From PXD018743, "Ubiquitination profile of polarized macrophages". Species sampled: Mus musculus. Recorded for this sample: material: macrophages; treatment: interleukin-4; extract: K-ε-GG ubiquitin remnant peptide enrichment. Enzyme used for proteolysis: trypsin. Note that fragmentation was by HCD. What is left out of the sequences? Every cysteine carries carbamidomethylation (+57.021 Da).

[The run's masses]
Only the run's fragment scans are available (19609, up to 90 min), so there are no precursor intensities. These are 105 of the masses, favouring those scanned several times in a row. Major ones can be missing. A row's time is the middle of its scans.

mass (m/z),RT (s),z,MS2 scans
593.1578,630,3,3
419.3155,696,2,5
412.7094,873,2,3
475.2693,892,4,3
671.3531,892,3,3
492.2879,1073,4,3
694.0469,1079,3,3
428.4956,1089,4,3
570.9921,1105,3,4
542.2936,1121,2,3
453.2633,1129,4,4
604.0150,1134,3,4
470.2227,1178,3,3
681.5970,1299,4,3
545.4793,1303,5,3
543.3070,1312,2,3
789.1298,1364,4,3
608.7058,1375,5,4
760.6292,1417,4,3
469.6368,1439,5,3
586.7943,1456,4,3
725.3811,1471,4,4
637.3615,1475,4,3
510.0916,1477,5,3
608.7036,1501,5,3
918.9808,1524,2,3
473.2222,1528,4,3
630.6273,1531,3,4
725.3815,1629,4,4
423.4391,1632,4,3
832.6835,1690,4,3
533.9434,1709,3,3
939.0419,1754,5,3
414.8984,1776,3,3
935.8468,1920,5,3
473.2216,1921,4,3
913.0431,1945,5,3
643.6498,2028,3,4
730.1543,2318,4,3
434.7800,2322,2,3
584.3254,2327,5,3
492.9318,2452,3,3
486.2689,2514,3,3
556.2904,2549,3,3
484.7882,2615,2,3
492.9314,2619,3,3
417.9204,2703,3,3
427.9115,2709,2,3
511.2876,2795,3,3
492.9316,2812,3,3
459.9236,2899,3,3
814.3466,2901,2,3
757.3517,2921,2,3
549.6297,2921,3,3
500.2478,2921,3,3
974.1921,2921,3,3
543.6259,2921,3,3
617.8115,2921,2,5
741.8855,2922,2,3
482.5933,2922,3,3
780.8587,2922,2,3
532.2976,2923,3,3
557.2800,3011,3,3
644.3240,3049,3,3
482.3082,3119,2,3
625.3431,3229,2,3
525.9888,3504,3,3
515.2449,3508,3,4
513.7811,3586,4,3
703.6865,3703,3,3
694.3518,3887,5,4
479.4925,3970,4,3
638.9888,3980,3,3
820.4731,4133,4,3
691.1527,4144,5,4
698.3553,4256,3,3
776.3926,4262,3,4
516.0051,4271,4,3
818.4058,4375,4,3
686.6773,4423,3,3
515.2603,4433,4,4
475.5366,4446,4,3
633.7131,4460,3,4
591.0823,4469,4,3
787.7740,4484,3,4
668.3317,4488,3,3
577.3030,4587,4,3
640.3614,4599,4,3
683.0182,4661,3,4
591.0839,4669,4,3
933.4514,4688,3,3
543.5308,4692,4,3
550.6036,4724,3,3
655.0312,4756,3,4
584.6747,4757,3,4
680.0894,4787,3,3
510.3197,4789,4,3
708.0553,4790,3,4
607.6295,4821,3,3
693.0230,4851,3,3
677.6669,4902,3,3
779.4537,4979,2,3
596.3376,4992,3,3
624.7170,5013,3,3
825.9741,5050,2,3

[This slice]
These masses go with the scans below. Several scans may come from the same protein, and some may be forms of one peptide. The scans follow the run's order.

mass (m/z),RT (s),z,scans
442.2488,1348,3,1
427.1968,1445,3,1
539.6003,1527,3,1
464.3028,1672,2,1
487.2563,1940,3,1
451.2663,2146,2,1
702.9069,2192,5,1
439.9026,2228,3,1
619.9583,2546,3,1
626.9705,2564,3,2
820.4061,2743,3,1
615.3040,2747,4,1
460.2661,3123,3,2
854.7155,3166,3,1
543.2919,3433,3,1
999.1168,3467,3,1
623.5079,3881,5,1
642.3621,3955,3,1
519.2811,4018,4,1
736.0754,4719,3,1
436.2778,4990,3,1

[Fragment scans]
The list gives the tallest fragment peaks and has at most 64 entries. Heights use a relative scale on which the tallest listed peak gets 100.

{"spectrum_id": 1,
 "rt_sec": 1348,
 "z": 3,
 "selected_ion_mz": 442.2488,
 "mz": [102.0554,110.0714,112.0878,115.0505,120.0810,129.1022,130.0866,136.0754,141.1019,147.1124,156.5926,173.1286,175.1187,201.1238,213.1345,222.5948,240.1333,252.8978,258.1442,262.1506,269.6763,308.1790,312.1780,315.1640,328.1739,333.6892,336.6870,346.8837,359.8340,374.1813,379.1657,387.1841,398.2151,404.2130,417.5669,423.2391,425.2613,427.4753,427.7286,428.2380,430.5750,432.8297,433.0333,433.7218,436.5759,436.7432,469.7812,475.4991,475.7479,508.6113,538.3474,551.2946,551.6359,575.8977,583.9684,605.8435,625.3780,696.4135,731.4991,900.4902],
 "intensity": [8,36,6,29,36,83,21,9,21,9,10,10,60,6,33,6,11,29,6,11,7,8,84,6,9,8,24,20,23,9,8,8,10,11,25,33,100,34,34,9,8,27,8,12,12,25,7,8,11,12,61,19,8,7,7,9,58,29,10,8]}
Ranking:
  KEEK(+114.04)ASLLHR - 99%
Ions assigned: 102.0554 (imm E), 110.0714 (imm H), 112.0878 (imm R-NH3), 156.5926 (y2++), 173.1286 (internal SL-CO), 175.1187 (y1), 201.1238 (internal SL), 213.1345 (y3++), 240.1333 (b2-H2O), 258.1442 (b2), 269.6763 (y4++), 312.1780 (y2), 315.1640 (b4++), 387.1841 (b3), 425.2613 (y3), 436.5759 (prec-NH3+++), 469.7812 (y7++), 538.3474 (y4), 625.3780 (y5), 696.4135 (y6)

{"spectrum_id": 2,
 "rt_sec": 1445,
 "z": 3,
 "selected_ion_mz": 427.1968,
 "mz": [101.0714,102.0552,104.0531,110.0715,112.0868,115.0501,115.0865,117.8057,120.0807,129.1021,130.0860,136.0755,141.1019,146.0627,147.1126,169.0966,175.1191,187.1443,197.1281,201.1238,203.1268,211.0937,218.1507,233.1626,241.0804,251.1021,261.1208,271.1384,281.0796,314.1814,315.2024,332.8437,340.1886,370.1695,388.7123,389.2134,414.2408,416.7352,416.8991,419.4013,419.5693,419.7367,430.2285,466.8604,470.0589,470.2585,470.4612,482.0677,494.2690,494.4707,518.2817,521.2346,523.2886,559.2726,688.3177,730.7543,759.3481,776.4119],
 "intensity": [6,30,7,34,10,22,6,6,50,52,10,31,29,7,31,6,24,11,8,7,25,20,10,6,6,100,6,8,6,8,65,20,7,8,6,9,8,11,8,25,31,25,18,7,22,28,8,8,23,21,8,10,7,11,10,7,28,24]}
Ranking:
  DYK(+114.04)AEEDPAK - 99%
Ions assigned: 102.0552 (imm E), 129.1021 (y1-H2O), 130.0860 (y1-NH3), 136.0755 (imm Y), 147.1126 (y1), 201.1238 (y2-NH3), 218.1507 (y2), 251.1021 (a2), 261.1208 (b3++), 315.2024 (y3), 430.2285 (y4), 521.2346 (b3), 559.2726 (y5), 688.3177 (y6), 759.3481 (y7)

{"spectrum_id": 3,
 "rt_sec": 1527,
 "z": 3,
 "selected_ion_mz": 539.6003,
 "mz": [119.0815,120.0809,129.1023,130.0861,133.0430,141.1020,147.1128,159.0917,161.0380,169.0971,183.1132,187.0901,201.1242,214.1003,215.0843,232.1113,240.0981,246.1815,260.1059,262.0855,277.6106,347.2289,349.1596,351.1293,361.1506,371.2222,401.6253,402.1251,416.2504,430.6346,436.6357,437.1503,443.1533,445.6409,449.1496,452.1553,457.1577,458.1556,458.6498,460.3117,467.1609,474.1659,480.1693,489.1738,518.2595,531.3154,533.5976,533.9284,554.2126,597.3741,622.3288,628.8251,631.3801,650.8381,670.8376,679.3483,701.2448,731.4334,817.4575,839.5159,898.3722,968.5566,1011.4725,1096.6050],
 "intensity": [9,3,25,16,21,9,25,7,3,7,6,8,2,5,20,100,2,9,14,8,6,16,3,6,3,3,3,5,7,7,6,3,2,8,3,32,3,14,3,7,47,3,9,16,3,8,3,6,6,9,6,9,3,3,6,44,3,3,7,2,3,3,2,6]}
Ranking:
  CVTCQEK(+114.04)HITVK - 99%
Ions assigned: 129.1023 (y1-H2O), 130.0861 (y1-NH3), 133.0430 (a1), 147.1128 (y1), 183.1132 (internal VT-H2O), 201.1242 (internal VT), 232.1113 (a2), 246.1815 (y2), 260.1059 (b2), 262.0855 (internal TC), 347.2289 (y3), 361.1506 (b3), 460.3117 (y4), 533.5976 (prec-H2O+++), 533.9284 (prec-NH3+++), 597.3741 (y5), 622.3288 (internal EK(+114.04)HI), 628.8251 (y9++), 670.8376 (y10-NH3++), 679.3483 (y10++), 839.5159 (y6), 968.5566 (y7), 1096.6050 (y8)

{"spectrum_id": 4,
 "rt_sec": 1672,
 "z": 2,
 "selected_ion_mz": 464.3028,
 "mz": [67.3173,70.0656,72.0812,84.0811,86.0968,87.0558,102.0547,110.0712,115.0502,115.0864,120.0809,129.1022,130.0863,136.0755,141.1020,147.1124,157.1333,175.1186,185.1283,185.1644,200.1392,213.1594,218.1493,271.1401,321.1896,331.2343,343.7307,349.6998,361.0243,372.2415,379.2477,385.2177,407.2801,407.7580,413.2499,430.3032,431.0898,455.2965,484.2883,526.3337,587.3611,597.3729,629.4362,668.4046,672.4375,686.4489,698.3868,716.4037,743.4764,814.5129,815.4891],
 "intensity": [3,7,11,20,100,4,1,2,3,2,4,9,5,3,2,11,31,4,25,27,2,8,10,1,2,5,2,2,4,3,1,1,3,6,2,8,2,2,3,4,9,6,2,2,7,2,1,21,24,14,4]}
Ranking:
  LAAK(+114.04)VLAK - 99%
Ions assigned: 72.0812 (imm V), 84.0811 (imm K-NH3), 86.0968 (imm L/I), 129.1022 (y1-H2O), 130.0863 (y1-NH3), 147.1124 (y1), 157.1333 (a2), 185.1283 (b2), 185.1644 (internal VL-CO), 200.1392 (y2-H2O), 213.1594 (internal VL), 218.1493 (y2), 331.2343 (y3), 372.2415 (y6++), 385.2177 (internal AAK(+114.04)), 407.7580 (y7++), 413.2499 (internal AK(+114.04)V), 430.3032 (y4), 455.2965 (prec-H2O++), 484.2883 (internal AAK(+114.04)V), 526.3337 (internal AK(+114.04)VL), 597.3729 (b5), 672.4375 (y5), 743.4764 (y6), 814.5129 (y7)

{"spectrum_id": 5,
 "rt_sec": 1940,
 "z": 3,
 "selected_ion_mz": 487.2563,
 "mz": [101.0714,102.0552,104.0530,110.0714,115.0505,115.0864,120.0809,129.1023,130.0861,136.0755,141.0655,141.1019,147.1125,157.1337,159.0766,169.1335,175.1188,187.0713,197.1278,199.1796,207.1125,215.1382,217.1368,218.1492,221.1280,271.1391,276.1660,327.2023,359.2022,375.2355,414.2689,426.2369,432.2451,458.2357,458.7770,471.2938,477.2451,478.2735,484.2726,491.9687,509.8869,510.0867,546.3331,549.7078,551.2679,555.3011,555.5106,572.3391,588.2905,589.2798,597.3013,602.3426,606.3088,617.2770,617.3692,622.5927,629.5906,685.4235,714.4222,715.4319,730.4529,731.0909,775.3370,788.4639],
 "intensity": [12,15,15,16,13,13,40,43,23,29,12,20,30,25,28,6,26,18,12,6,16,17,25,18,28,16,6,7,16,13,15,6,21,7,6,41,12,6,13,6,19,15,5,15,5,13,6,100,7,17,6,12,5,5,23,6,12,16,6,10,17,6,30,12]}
Ranking:
  GEMK(+114.04)GSAITGPVAK - 99%
Ions assigned: 102.0552 (imm E), 104.0530 (imm M), 129.1023 (y1-H2O), 130.0861 (y1-NH3), 147.1125 (y1), 159.0766 (a2), 187.0713 (b2), 218.1492 (y2), 414.2689 (y4), 458.2357 (internal K(+114.04)GSA), 471.2938 (y5), 572.3391 (y6), 617.2770 (b5), 685.4235 (y7), 775.3370 (b7)

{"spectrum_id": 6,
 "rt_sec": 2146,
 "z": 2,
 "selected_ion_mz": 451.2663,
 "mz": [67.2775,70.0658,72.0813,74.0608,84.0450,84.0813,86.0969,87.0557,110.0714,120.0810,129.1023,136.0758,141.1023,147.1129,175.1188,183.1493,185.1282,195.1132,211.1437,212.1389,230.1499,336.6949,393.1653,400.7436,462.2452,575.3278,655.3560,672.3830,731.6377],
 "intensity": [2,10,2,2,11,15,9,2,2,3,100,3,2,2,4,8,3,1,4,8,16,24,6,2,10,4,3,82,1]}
Ranking: unknown

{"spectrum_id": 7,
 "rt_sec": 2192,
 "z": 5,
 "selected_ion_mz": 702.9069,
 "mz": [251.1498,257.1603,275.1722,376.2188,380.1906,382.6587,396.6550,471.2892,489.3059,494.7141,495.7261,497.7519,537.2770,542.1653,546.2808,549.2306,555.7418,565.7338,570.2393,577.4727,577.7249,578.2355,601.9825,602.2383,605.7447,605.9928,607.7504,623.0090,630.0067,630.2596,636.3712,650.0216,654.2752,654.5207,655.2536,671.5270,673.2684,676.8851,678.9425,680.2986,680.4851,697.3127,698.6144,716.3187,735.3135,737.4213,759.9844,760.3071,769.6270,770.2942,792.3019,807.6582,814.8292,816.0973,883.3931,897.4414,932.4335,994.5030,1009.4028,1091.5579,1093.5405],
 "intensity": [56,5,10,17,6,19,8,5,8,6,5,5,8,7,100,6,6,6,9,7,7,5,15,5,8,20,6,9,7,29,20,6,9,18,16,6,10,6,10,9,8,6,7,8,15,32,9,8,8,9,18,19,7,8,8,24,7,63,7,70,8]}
Ranking:
  IHECDHPVYHSCHSEEK(+114.04)CPPCTFLTQK - 99%
Ions assigned: 251.1498 (b2), 257.1603 (y2-H2O), 275.1722 (y2), 376.2188 (y3), 380.1906 (b3), 396.6550 (b6++), 471.2892 (y4-H2O), 489.3059 (y4), 494.7141 (b8++), 497.7519 (y8++), 537.2770 (y9-H2O++), 542.1653 (internal HECD), 546.2808 (y9++), 630.2596 (b15+++), 636.3712 (y5), 655.2536 (b5), 673.2684 (b16+++), 737.4213 (y6), 792.3019 (b6), 897.4414 (y7), 994.5030 (y8), 1009.4028 (b16++), 1091.5579 (y9)

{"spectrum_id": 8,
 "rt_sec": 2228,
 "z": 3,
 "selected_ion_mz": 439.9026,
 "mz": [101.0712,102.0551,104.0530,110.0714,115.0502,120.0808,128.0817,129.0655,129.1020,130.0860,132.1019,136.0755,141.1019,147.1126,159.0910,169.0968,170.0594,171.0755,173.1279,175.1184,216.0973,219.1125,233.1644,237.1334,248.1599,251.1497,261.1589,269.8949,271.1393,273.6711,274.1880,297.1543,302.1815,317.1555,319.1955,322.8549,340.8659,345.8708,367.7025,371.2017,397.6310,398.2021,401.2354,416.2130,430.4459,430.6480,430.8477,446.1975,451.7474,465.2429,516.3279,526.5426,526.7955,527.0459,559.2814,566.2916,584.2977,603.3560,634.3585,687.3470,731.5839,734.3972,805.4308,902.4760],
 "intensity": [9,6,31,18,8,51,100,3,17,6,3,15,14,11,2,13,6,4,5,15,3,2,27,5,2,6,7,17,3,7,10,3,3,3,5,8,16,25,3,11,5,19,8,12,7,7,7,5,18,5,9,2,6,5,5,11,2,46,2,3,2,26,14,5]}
Ranking:
  QSSLPAMSK(+114.04)VR - 99%
Ions assigned: 101.0712 (a1), 104.0530 (imm M), 175.1184 (y1), 216.0973 (b2), 274.1880 (y2), 302.1815 (y4++), 367.7025 (y5++), 398.2021 (b4-H2O), 416.2130 (b4), 451.7474 (y7++), 516.3279 (y3), 566.2916 (b6-H2O), 584.2977 (b6), 603.3560 (y4), 734.3972 (y5), 805.4308 (y6), 902.4760 (y7)

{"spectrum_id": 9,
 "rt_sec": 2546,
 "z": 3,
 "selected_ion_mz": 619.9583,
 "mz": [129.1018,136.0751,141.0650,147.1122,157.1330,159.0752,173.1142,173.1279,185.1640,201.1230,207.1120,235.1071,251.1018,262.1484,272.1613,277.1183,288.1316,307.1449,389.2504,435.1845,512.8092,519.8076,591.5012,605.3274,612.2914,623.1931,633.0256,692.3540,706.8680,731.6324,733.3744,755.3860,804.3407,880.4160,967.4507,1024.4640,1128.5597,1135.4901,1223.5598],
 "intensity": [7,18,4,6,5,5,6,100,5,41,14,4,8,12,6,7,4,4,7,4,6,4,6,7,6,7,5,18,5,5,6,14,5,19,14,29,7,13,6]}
Ranking:
  SLASFEAQGSGMSSEK(+114.04)K - 99%
Ions assigned: 129.1018 (y1-H2O), 141.0650 (internal AS-H2O), 147.1122 (y1), 159.0752 (internal AS), 173.1279 (a2), 201.1230 (b2), 207.1120 (internal SF-CO), 235.1071 (internal SF), 272.1613 (b3), 277.1183 (internal FE), 389.2504 (y2), 435.1845 (internal ASFE), 605.3274 (y4), 612.2914 (y11++), 692.3540 (y5), 880.4160 (y7), 967.4507 (y8), 1024.4640 (y9), 1135.4901 (y10-NH3), 1223.5598 (y11)

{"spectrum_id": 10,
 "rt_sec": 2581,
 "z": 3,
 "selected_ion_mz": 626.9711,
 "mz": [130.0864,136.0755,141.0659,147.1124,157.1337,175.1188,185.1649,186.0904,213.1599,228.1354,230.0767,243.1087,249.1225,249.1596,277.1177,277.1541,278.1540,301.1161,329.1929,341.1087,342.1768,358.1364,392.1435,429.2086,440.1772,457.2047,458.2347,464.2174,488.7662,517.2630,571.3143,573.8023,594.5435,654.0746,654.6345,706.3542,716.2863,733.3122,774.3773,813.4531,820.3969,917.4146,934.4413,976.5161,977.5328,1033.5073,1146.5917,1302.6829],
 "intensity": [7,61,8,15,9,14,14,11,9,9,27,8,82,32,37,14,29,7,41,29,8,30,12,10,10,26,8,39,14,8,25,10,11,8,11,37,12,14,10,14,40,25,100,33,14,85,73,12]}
Ranking:
  FEDNAGVIVNNK(+114.04)GEMK - 99%
Ions assigned: 130.0864 (y1-NH3), 147.1124 (y1), 185.1649 (internal VI-CO), 213.1599 (internal VI), 228.1354 (internal AGV), 230.0767 (internal DN), 243.1087 (internal NAG), 249.1225 (a2), 277.1177 (b2), 278.1540 (y2), 301.1161 (internal DNA), 342.1768 (internal NAGV), 358.1364 (internal DNAG), 392.1435 (b3), 429.2086 (internal K(+114.04)GE), 464.2174 (y4), 517.2630 (y8++), 573.8023 (y9++), 706.3542 (y5), 716.2863 (b7-NH3), 733.3122 (b7), 820.3969 (y6), 917.4146 (y7-NH3), 934.4413 (y7), 1033.5073 (y8), 1146.5917 (y9), 1302.6829 (y11)

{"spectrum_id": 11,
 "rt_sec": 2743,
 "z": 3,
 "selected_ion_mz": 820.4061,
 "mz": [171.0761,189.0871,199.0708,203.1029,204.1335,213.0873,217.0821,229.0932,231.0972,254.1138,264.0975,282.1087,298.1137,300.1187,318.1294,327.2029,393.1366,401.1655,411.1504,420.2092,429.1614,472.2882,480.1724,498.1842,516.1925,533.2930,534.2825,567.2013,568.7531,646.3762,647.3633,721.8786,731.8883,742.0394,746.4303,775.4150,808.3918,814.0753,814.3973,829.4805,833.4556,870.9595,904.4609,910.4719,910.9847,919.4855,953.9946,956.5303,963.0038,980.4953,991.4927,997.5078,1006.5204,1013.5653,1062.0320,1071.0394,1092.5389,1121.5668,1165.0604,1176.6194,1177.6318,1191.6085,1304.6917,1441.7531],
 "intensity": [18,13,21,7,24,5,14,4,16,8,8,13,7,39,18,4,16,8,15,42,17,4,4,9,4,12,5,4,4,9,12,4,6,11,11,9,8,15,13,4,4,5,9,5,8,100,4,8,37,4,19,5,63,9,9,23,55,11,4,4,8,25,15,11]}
Ranking:
  ESTESSPGK(+114.04)HLVTSEELISEGK picked at isotope +1 - 99%
Ions assigned: 189.0871 (a2), 199.0708 (b2-H2O), 203.1029 (internal TE-CO), 204.1335 (y2), 213.0873 (internal TE-H2O), 217.0821 (b2), 231.0972 (internal TE), 300.1187 (b3-H2O), 318.1294 (b3), 401.1655 (internal ESSP), 420.2092 (y4), 429.1614 (b4-H2O), 516.1925 (b5-H2O), 533.2930 (y5), 568.7531 (b10-H2O++), 646.3762 (y6), 647.3633 (internal PGK(+114.04)HL), 746.4303 (internal PGK(+114.04)HLV), 775.4150 (y7), 814.3973 (prec-NH3+++), 870.9595 (y15++), 904.4609 (y8), 910.4719 (y16-H2O++), 919.4855 (y16++), 953.9946 (y17-H2O++), 963.0038 (y17++), 991.4927 (y9), 997.5078 (y18-H2O++), 1006.5204 (y18++), 1062.0320 (y19-H2O++), 1071.0394 (y19++), 1092.5389 (y10), 1121.5668 (y20++), 1191.6085 (y11), 1304.6917 (y12), 1441.7531 (y13)

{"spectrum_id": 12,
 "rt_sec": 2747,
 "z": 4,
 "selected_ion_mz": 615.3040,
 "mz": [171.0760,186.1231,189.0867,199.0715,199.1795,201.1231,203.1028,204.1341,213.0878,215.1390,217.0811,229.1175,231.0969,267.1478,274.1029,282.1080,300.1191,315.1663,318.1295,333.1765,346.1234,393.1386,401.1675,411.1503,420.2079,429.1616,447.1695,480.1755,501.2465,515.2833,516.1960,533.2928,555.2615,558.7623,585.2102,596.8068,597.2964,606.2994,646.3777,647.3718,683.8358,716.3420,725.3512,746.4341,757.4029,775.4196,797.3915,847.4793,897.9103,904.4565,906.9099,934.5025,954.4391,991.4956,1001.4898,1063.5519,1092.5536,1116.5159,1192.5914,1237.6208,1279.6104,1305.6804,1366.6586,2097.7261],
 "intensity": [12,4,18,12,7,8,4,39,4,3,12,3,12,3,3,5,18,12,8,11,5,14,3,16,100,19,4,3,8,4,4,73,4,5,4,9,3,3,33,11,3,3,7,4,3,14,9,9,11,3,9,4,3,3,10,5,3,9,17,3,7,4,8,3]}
Ranking:
  ESTESSPGK(+114.04)HLVTSEELISEGK - 99%
Ions assigned: 186.1231 (y2-H2O), 189.0867 (a2), 199.0715 (b2-H2O), 201.1231 (internal VT), 203.1028 (internal TE-CO), 204.1341 (y2), 213.0878 (internal TE-H2O), 217.0811 (b2), 231.0969 (internal TE), 267.1478 (y5++), 274.1029 (internal SEG), 300.1191 (b3-H2O), 315.1663 (y3-H2O), 318.1295 (b3), 333.1765 (y3), 346.1234 (internal SEE), 401.1675 (internal ESSP), 420.2079 (y4), 429.1616 (b4-H2O), 447.1695 (b4), 515.2833 (y5-H2O), 516.1960 (b5-H2O), 533.2928 (y5), 646.3777 (y6), 683.8358 (b12++), 725.3512 (b13-H2O++), 746.4341 (internal PGK(+114.04)HLV), 757.4029 (y7-H2O), 775.4196 (y7), 897.9103 (b16-H2O++), 904.4565 (y8), 906.9099 (b16++), 954.4391 (b17-H2O++), 991.4956 (y9), 1092.5536 (y10), 1366.6586 (b12)

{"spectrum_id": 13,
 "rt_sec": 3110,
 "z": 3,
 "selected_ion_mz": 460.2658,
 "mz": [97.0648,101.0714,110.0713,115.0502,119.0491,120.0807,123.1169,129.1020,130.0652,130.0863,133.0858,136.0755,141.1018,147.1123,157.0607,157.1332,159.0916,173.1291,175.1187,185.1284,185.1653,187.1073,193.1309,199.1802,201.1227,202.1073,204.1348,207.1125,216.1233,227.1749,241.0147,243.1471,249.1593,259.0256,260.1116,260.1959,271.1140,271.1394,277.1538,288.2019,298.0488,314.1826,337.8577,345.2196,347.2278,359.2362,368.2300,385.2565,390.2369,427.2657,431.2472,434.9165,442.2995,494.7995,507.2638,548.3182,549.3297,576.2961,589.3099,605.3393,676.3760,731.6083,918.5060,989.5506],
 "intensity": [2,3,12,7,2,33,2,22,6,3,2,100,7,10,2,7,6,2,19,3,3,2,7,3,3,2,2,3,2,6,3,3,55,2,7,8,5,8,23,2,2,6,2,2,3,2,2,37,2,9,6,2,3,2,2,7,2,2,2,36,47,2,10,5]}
Ranking:
  YLLAK(+114.04)AGYPLR - 99%
Ions assigned: 136.0755 (imm Y), 157.1332 (internal LA-CO), 175.1187 (y1), 185.1284 (internal LA), 193.1309 (y3++), 199.1802 (internal LL-CO), 227.1749 (internal LL), 249.1593 (a2), 277.1538 (b2), 288.2019 (y2), 314.1826 (internal AK(+114.04)), 368.2300 (y3-NH3), 385.2565 (y3), 390.2369 (b3), 427.2657 (internal LAK(+114.04)), 548.3182 (y4), 605.3393 (y5), 676.3760 (y6), 918.5060 (y7), 989.5506 (y8)

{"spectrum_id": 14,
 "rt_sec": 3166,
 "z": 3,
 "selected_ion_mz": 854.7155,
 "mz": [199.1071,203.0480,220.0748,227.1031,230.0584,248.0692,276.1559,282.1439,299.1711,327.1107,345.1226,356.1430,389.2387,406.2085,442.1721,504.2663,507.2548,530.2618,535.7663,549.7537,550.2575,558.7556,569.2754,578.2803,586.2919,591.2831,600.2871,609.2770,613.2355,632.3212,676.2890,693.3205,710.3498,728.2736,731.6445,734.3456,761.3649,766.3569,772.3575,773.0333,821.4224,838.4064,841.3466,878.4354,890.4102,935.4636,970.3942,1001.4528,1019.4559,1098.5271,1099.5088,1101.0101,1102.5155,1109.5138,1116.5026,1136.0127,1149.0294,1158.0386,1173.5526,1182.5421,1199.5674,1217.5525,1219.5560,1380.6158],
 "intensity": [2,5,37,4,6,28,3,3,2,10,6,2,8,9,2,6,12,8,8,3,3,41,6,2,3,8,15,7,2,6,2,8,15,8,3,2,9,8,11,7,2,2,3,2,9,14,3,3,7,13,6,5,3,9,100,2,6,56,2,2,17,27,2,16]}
Ranking:
  CSPPSFTYK(+114.04)YTPEEEQDLEK - 99%
Ions assigned: 199.1071 (internal TP), 220.0748 (a2), 227.1031 (internal PE), 230.0584 (b2-H2O), 248.0692 (b2), 276.1559 (y2), 282.1439 (internal SPP), 327.1107 (b3-H2O), 345.1226 (b3), 356.1430 (internal PEE), 389.2387 (y3), 406.2085 (internal YK(+114.04)), 442.1721 (b4), 504.2663 (y4), 507.2548 (internal TYK(+114.04)), 530.2618 (internal PPSFT), 549.7537 (y9-H2O++), 550.2575 (y9-H2O++ isotope), 558.7556 (y9++), 569.2754 (internal YK(+114.04)Y), 609.2770 (y10++), 632.3212 (y5), 693.3205 (internal PPSFTY), 728.2736 (internal PEEEQD), 761.3649 (y6), 772.3575 (b12++), 838.4064 (internal PSFTYK(+114.04)), 890.4102 (y7), 1001.4528 (y8-H2O), 1019.4559 (y8), 1101.0101 (y17-NH3++), 1109.5138 (y17++), 1116.5026 (y9), 1149.0294 (y18-H2O++), 1158.0386 (y18++), 1217.5525 (y10), 1380.6158 (y11)

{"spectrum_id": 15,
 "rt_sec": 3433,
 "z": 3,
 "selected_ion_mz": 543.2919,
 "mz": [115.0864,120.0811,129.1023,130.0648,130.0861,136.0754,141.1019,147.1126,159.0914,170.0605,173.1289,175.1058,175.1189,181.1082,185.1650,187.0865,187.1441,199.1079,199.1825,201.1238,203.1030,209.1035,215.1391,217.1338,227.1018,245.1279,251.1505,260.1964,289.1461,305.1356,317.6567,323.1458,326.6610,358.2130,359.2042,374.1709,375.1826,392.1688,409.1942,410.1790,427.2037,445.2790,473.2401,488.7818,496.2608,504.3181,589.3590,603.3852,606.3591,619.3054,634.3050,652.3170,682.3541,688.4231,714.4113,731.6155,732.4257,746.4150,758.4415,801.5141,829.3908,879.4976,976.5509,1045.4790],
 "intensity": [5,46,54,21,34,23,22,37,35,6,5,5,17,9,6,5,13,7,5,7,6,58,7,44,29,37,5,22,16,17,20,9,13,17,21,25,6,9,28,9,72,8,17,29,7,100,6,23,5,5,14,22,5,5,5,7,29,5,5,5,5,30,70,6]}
Ranking:
  HANSK(+114.04)PFEVPFLK - 99%
Ions assigned: 120.0811 (imm F), 129.1023 (y1-H2O), 130.0861 (y1-NH3), 147.1126 (y1), 181.1082 (a2), 209.1035 (b2), 217.1338 (internal PF-CO), 245.1279 (internal PF), 260.1964 (y2), 305.1356 (b3-H2O), 317.6567 (b5-H2O++), 323.1458 (b3), 326.6610 (b5++), 358.2130 (internal PFL), 374.1709 (internal PFE), 392.1688 (b4-H2O), 410.1790 (b4), 473.2401 (internal PFEV), 488.7818 (y8++), 504.3181 (y4), 603.3852 (y5), 634.3050 (b5-H2O), 652.3170 (b5), 714.4113 (y6-H2O), 732.4257 (y6), 879.4976 (y7), 976.5509 (y8)

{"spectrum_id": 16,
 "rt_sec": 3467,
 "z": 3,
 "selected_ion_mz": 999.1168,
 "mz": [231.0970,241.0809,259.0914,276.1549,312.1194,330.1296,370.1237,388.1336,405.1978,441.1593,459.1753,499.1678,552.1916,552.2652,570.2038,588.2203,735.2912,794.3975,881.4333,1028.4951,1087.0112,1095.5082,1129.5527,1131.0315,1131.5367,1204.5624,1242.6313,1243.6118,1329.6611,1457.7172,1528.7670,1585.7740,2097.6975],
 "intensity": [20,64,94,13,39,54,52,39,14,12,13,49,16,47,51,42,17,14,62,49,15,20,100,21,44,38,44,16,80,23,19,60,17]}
Ranking:
  EEEEAFASSQSSQGAQSLTFSK(+114.04)FEEK - 99%
Ions assigned: 231.0970 (a2), 241.0809 (b2-H2O), 259.0914 (b2), 276.1549 (y2), 312.1194 (internal EEA-H2O), 330.1296 (internal EEA), 370.1237 (b3-H2O), 388.1336 (b3), 405.1978 (y3), 499.1678 (b4-H2O), 552.2652 (y4), 570.2038 (b5-H2O), 588.2203 (b5), 735.2912 (b6), 794.3975 (y5), 881.4333 (y6), 1028.4951 (y7), 1087.0112 (y19-NH3++), 1095.5082 (y19++), 1129.5527 (y8), 1131.0315 (y20++), 1131.5367 (y20++ isotope), 1204.5624 (y21++), 1242.6313 (y9), 1329.6611 (y10), 1457.7172 (y11), 1528.7670 (y12), 1585.7740 (y13)

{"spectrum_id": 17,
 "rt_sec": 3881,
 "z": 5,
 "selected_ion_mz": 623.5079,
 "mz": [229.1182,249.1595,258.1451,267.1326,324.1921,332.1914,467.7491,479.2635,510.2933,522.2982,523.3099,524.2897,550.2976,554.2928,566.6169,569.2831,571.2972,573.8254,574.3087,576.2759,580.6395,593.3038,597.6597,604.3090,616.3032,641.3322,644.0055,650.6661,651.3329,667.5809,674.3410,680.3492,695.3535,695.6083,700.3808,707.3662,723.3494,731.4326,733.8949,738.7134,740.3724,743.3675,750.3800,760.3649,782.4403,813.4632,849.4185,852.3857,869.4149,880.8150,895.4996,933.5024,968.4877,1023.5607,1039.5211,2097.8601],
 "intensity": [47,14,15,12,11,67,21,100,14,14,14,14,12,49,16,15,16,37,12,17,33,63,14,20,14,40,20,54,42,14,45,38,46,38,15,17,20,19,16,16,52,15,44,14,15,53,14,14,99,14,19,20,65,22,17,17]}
Ranking: no peptide assigned

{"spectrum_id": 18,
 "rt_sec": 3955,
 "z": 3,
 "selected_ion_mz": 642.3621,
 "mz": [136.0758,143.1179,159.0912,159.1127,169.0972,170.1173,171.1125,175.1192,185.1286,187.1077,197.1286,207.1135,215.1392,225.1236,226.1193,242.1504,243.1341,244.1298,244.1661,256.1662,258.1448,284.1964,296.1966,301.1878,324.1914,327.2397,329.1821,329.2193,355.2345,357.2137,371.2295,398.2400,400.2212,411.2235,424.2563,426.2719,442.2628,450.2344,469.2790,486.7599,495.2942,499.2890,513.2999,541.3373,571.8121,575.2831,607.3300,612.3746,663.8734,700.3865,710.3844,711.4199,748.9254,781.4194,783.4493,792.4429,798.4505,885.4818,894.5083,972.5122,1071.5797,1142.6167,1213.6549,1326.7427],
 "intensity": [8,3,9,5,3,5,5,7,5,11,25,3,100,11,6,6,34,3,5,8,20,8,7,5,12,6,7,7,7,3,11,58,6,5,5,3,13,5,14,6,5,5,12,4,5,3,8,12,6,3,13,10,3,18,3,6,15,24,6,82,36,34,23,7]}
Ranking:
  EIVSGLLAAVSSSK(+114.04)APGPK - 99%
Ions assigned: 143.1179 (internal GL-CO), 159.1127 (internal VS-CO), 169.0972 (internal AP), 171.1125 (internal GL), 185.1286 (internal LA), 187.1077 (internal VS), 215.1392 (a2), 225.1236 (b2-H2O), 226.1193 (internal APG), 242.1504 (internal AAV), 243.1341 (b2), 244.1298 (internal VSG), 244.1661 (y2), 256.1662 (internal LAA), 258.1448 (internal SGL), 284.1964 (internal GLL), 301.1878 (y3), 324.1914 (b3-H2O), 329.1821 (internal AAVS), 355.2345 (internal GLLA), 357.2137 (internal IVSG), 371.2295 (internal SGLL), 398.2400 (y4), 411.2235 (b4-H2O), 469.2790 (y5), 486.7599 (y9++), 571.8121 (y11++), 607.3300 (y12++), 663.8734 (y13++), 711.4199 (y6), 748.9254 (y15++), 781.4194 (y7-NH3), 792.4429 (y16++), 798.4505 (y7), 885.4818 (y8), 972.5122 (y9), 1071.5797 (y10), 1142.6167 (y11), 1213.6549 (y12), 1326.7427 (y13)

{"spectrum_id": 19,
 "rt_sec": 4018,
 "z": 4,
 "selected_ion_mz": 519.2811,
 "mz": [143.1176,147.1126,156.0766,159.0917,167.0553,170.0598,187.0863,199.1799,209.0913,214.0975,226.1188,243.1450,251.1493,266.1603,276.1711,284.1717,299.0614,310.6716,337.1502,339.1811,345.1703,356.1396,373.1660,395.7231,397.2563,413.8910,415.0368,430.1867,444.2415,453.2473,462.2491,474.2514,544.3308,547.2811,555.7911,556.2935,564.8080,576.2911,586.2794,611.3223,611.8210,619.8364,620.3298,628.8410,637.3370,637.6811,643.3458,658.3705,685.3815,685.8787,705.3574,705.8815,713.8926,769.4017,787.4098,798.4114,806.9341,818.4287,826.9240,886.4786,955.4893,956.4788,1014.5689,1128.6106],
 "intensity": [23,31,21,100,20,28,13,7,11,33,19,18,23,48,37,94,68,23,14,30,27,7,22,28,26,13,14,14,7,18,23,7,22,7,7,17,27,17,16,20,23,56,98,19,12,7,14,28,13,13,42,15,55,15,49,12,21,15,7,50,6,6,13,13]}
Ranking:
  FKWWGLQNKVENFIHK - 99%
Ions assigned: 147.1126 (y1), 159.0917 (imm W), 243.1450 (internal NK), 251.1493 (internal IH), 266.1603 (y2-H2O), 276.1711 (b2), 284.1717 (y2), 345.1703 (internal WW-CO), 373.1660 (internal WW), 397.2563 (y3), 430.1867 (internal WWG), 444.2415 (b3-H2O), 462.2491 (b3), 544.3308 (y4), 556.2935 (y9-NH3++), 564.8080 (y9++), 619.8364 (y10-H2O++), 620.3298 (y10-NH3++), 628.8410 (y10++), 643.3458 (b15+++), 658.3705 (y5), 685.3815 (y11++), 685.8787 (y11++ isotope), 705.3574 (b5), 713.8926 (y12++), 769.4017 (y6-H2O), 787.4098 (y6), 798.4114 (y13-NH3++), 806.9341 (y13++), 818.4287 (b6), 886.4786 (y7), 955.4893 (b15-H2O++), 1014.5689 (y8), 1128.6106 (y9)

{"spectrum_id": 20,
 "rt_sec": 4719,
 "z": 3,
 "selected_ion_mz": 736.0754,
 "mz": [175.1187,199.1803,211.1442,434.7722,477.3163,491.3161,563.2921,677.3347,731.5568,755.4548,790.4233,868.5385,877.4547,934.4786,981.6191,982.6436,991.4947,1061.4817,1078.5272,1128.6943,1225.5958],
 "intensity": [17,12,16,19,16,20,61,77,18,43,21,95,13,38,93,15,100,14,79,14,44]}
Ranking:
  FQRPLLLLFSGGSINPQYR - 99%
Ions assigned: 175.1187 (y1), 211.1442 (internal PL), 434.7722 (b7++), 491.3161 (b8++), 563.2921 (y4), 677.3347 (y5), 755.4548 (b6), 790.4233 (y6), 868.5385 (b7), 877.4547 (y7), 934.4786 (y8), 981.6191 (b8), 991.4947 (y9), 1078.5272 (y10), 1128.6943 (b9), 1225.5958 (y11)

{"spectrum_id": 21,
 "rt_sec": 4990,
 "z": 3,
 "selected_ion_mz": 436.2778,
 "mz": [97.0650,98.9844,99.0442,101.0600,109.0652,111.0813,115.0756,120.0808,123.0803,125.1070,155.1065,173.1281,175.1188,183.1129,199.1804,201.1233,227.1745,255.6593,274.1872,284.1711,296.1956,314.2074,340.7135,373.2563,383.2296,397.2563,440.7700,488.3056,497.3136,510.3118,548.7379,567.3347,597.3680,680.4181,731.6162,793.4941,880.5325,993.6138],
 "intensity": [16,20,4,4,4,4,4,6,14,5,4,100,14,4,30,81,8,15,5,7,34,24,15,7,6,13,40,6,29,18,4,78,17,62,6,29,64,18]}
Ranking:
  LSILSLLGHVVR - 99%
Ions assigned: 173.1281 (a2), 175.1188 (y1), 183.1129 (b2-H2O), 199.1804 (internal IL-CO), 201.1233 (b2), 227.1745 (internal IL), 255.6593 (y4++), 274.1872 (y2), 284.1711 (y5++), 296.1956 (b3-H2O), 314.2074 (b3), 340.7135 (y6++), 373.2563 (y3), 397.2563 (y7++), 440.7700 (y8++), 488.3056 (y9-H2O++), 497.3136 (y9++), 510.3118 (y4), 567.3347 (y5), 597.3680 (y11++), 680.4181 (y6), 793.4941 (y7), 880.5325 (y8), 993.6138 (y9)

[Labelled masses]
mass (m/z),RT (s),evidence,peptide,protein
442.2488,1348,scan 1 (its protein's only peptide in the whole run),KEEK(+114.04)ASLLHR,Ube3c (rests on one peptide)
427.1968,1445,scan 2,DYK(+114.04)AEEDPAK,Pitpna
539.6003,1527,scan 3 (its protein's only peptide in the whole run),CVTCQEK(+114.04)HITVK,Lnx2 (rests on one peptide)
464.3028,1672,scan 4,LAAK(+114.04)VLAK,Galk2
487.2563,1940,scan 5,GEMK(+114.04)GSAITGPVAK,Rpl23
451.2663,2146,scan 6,not assigned,-
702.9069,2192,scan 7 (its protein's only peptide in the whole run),IHECDHPVYHSCHSEEK(+114.04)CPPCTFLTQK,Nfx1 (rests on one peptide)
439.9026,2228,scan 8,QSSLPAMSK(+114.04)VR,Wls
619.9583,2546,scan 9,SLASFEAQGSGMSSEK(+114.04)K,Itprid2
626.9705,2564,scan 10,FEDNAGVIVNNK(+114.04)GEMK,Rpl23
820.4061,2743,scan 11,ESTESSPGK(+114.04)HLVTSEELISEGK picked at isotope +1,Nudt5
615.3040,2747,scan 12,ESTESSPGK(+114.04)HLVTSEELISEGK,Nudt5
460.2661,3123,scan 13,YLLAK(+114.04)AGYPLR,Itprid2
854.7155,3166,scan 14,CSPPSFTYK(+114.04)YTPEEEQDLEK,Itprid2
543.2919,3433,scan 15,HANSK(+114.04)PFEVPFLK,Nudt5
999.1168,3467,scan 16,EEEEAFASSQSSQGAQSLTFSK(+114.04)FEEK,Rabgef1
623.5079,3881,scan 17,not assigned,-
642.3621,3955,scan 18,EIVSGLLAAVSSSK(+114.04)APGPK,Itprid2
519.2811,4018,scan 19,FKWWGLQNKVENFIHK,Pitpna
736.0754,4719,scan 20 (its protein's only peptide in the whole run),FQRPLLLLFSGGSINPQYR,Txndc16 (rests on one peptide)
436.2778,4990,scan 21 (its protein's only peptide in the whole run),LSILSLLGHVVR,Tsc1 (rests on one peptide)

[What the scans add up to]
- Scans 2 and 19: 2 peptides of Phosphatidylinositol transfer protein alpha isoform (Pitpna, P53810). These scans cover residues 154-163 and 201-216 of its 271 residues.
- Scans 5 and 10: 2 peptides of Large ribosomal subunit protein uL14 (Rpl23, P62830). These scans cover residues 98-123 of its 140 residues.
- Scans 9, 13, 14 and 18: 4 peptides of Protein ITPRID2 (Itprid2, Q922B9). These scans cover residues 664-680, 724-734, 765-784 and 1230-1248 of its 1252 residues.
- Scans 11, 12 and 15: 2 peptides of ADP-sugar pyrophosphatase (Nudt5, Q9JKX6). These scans cover residues 5-26 and 205-217 of its 218 residues.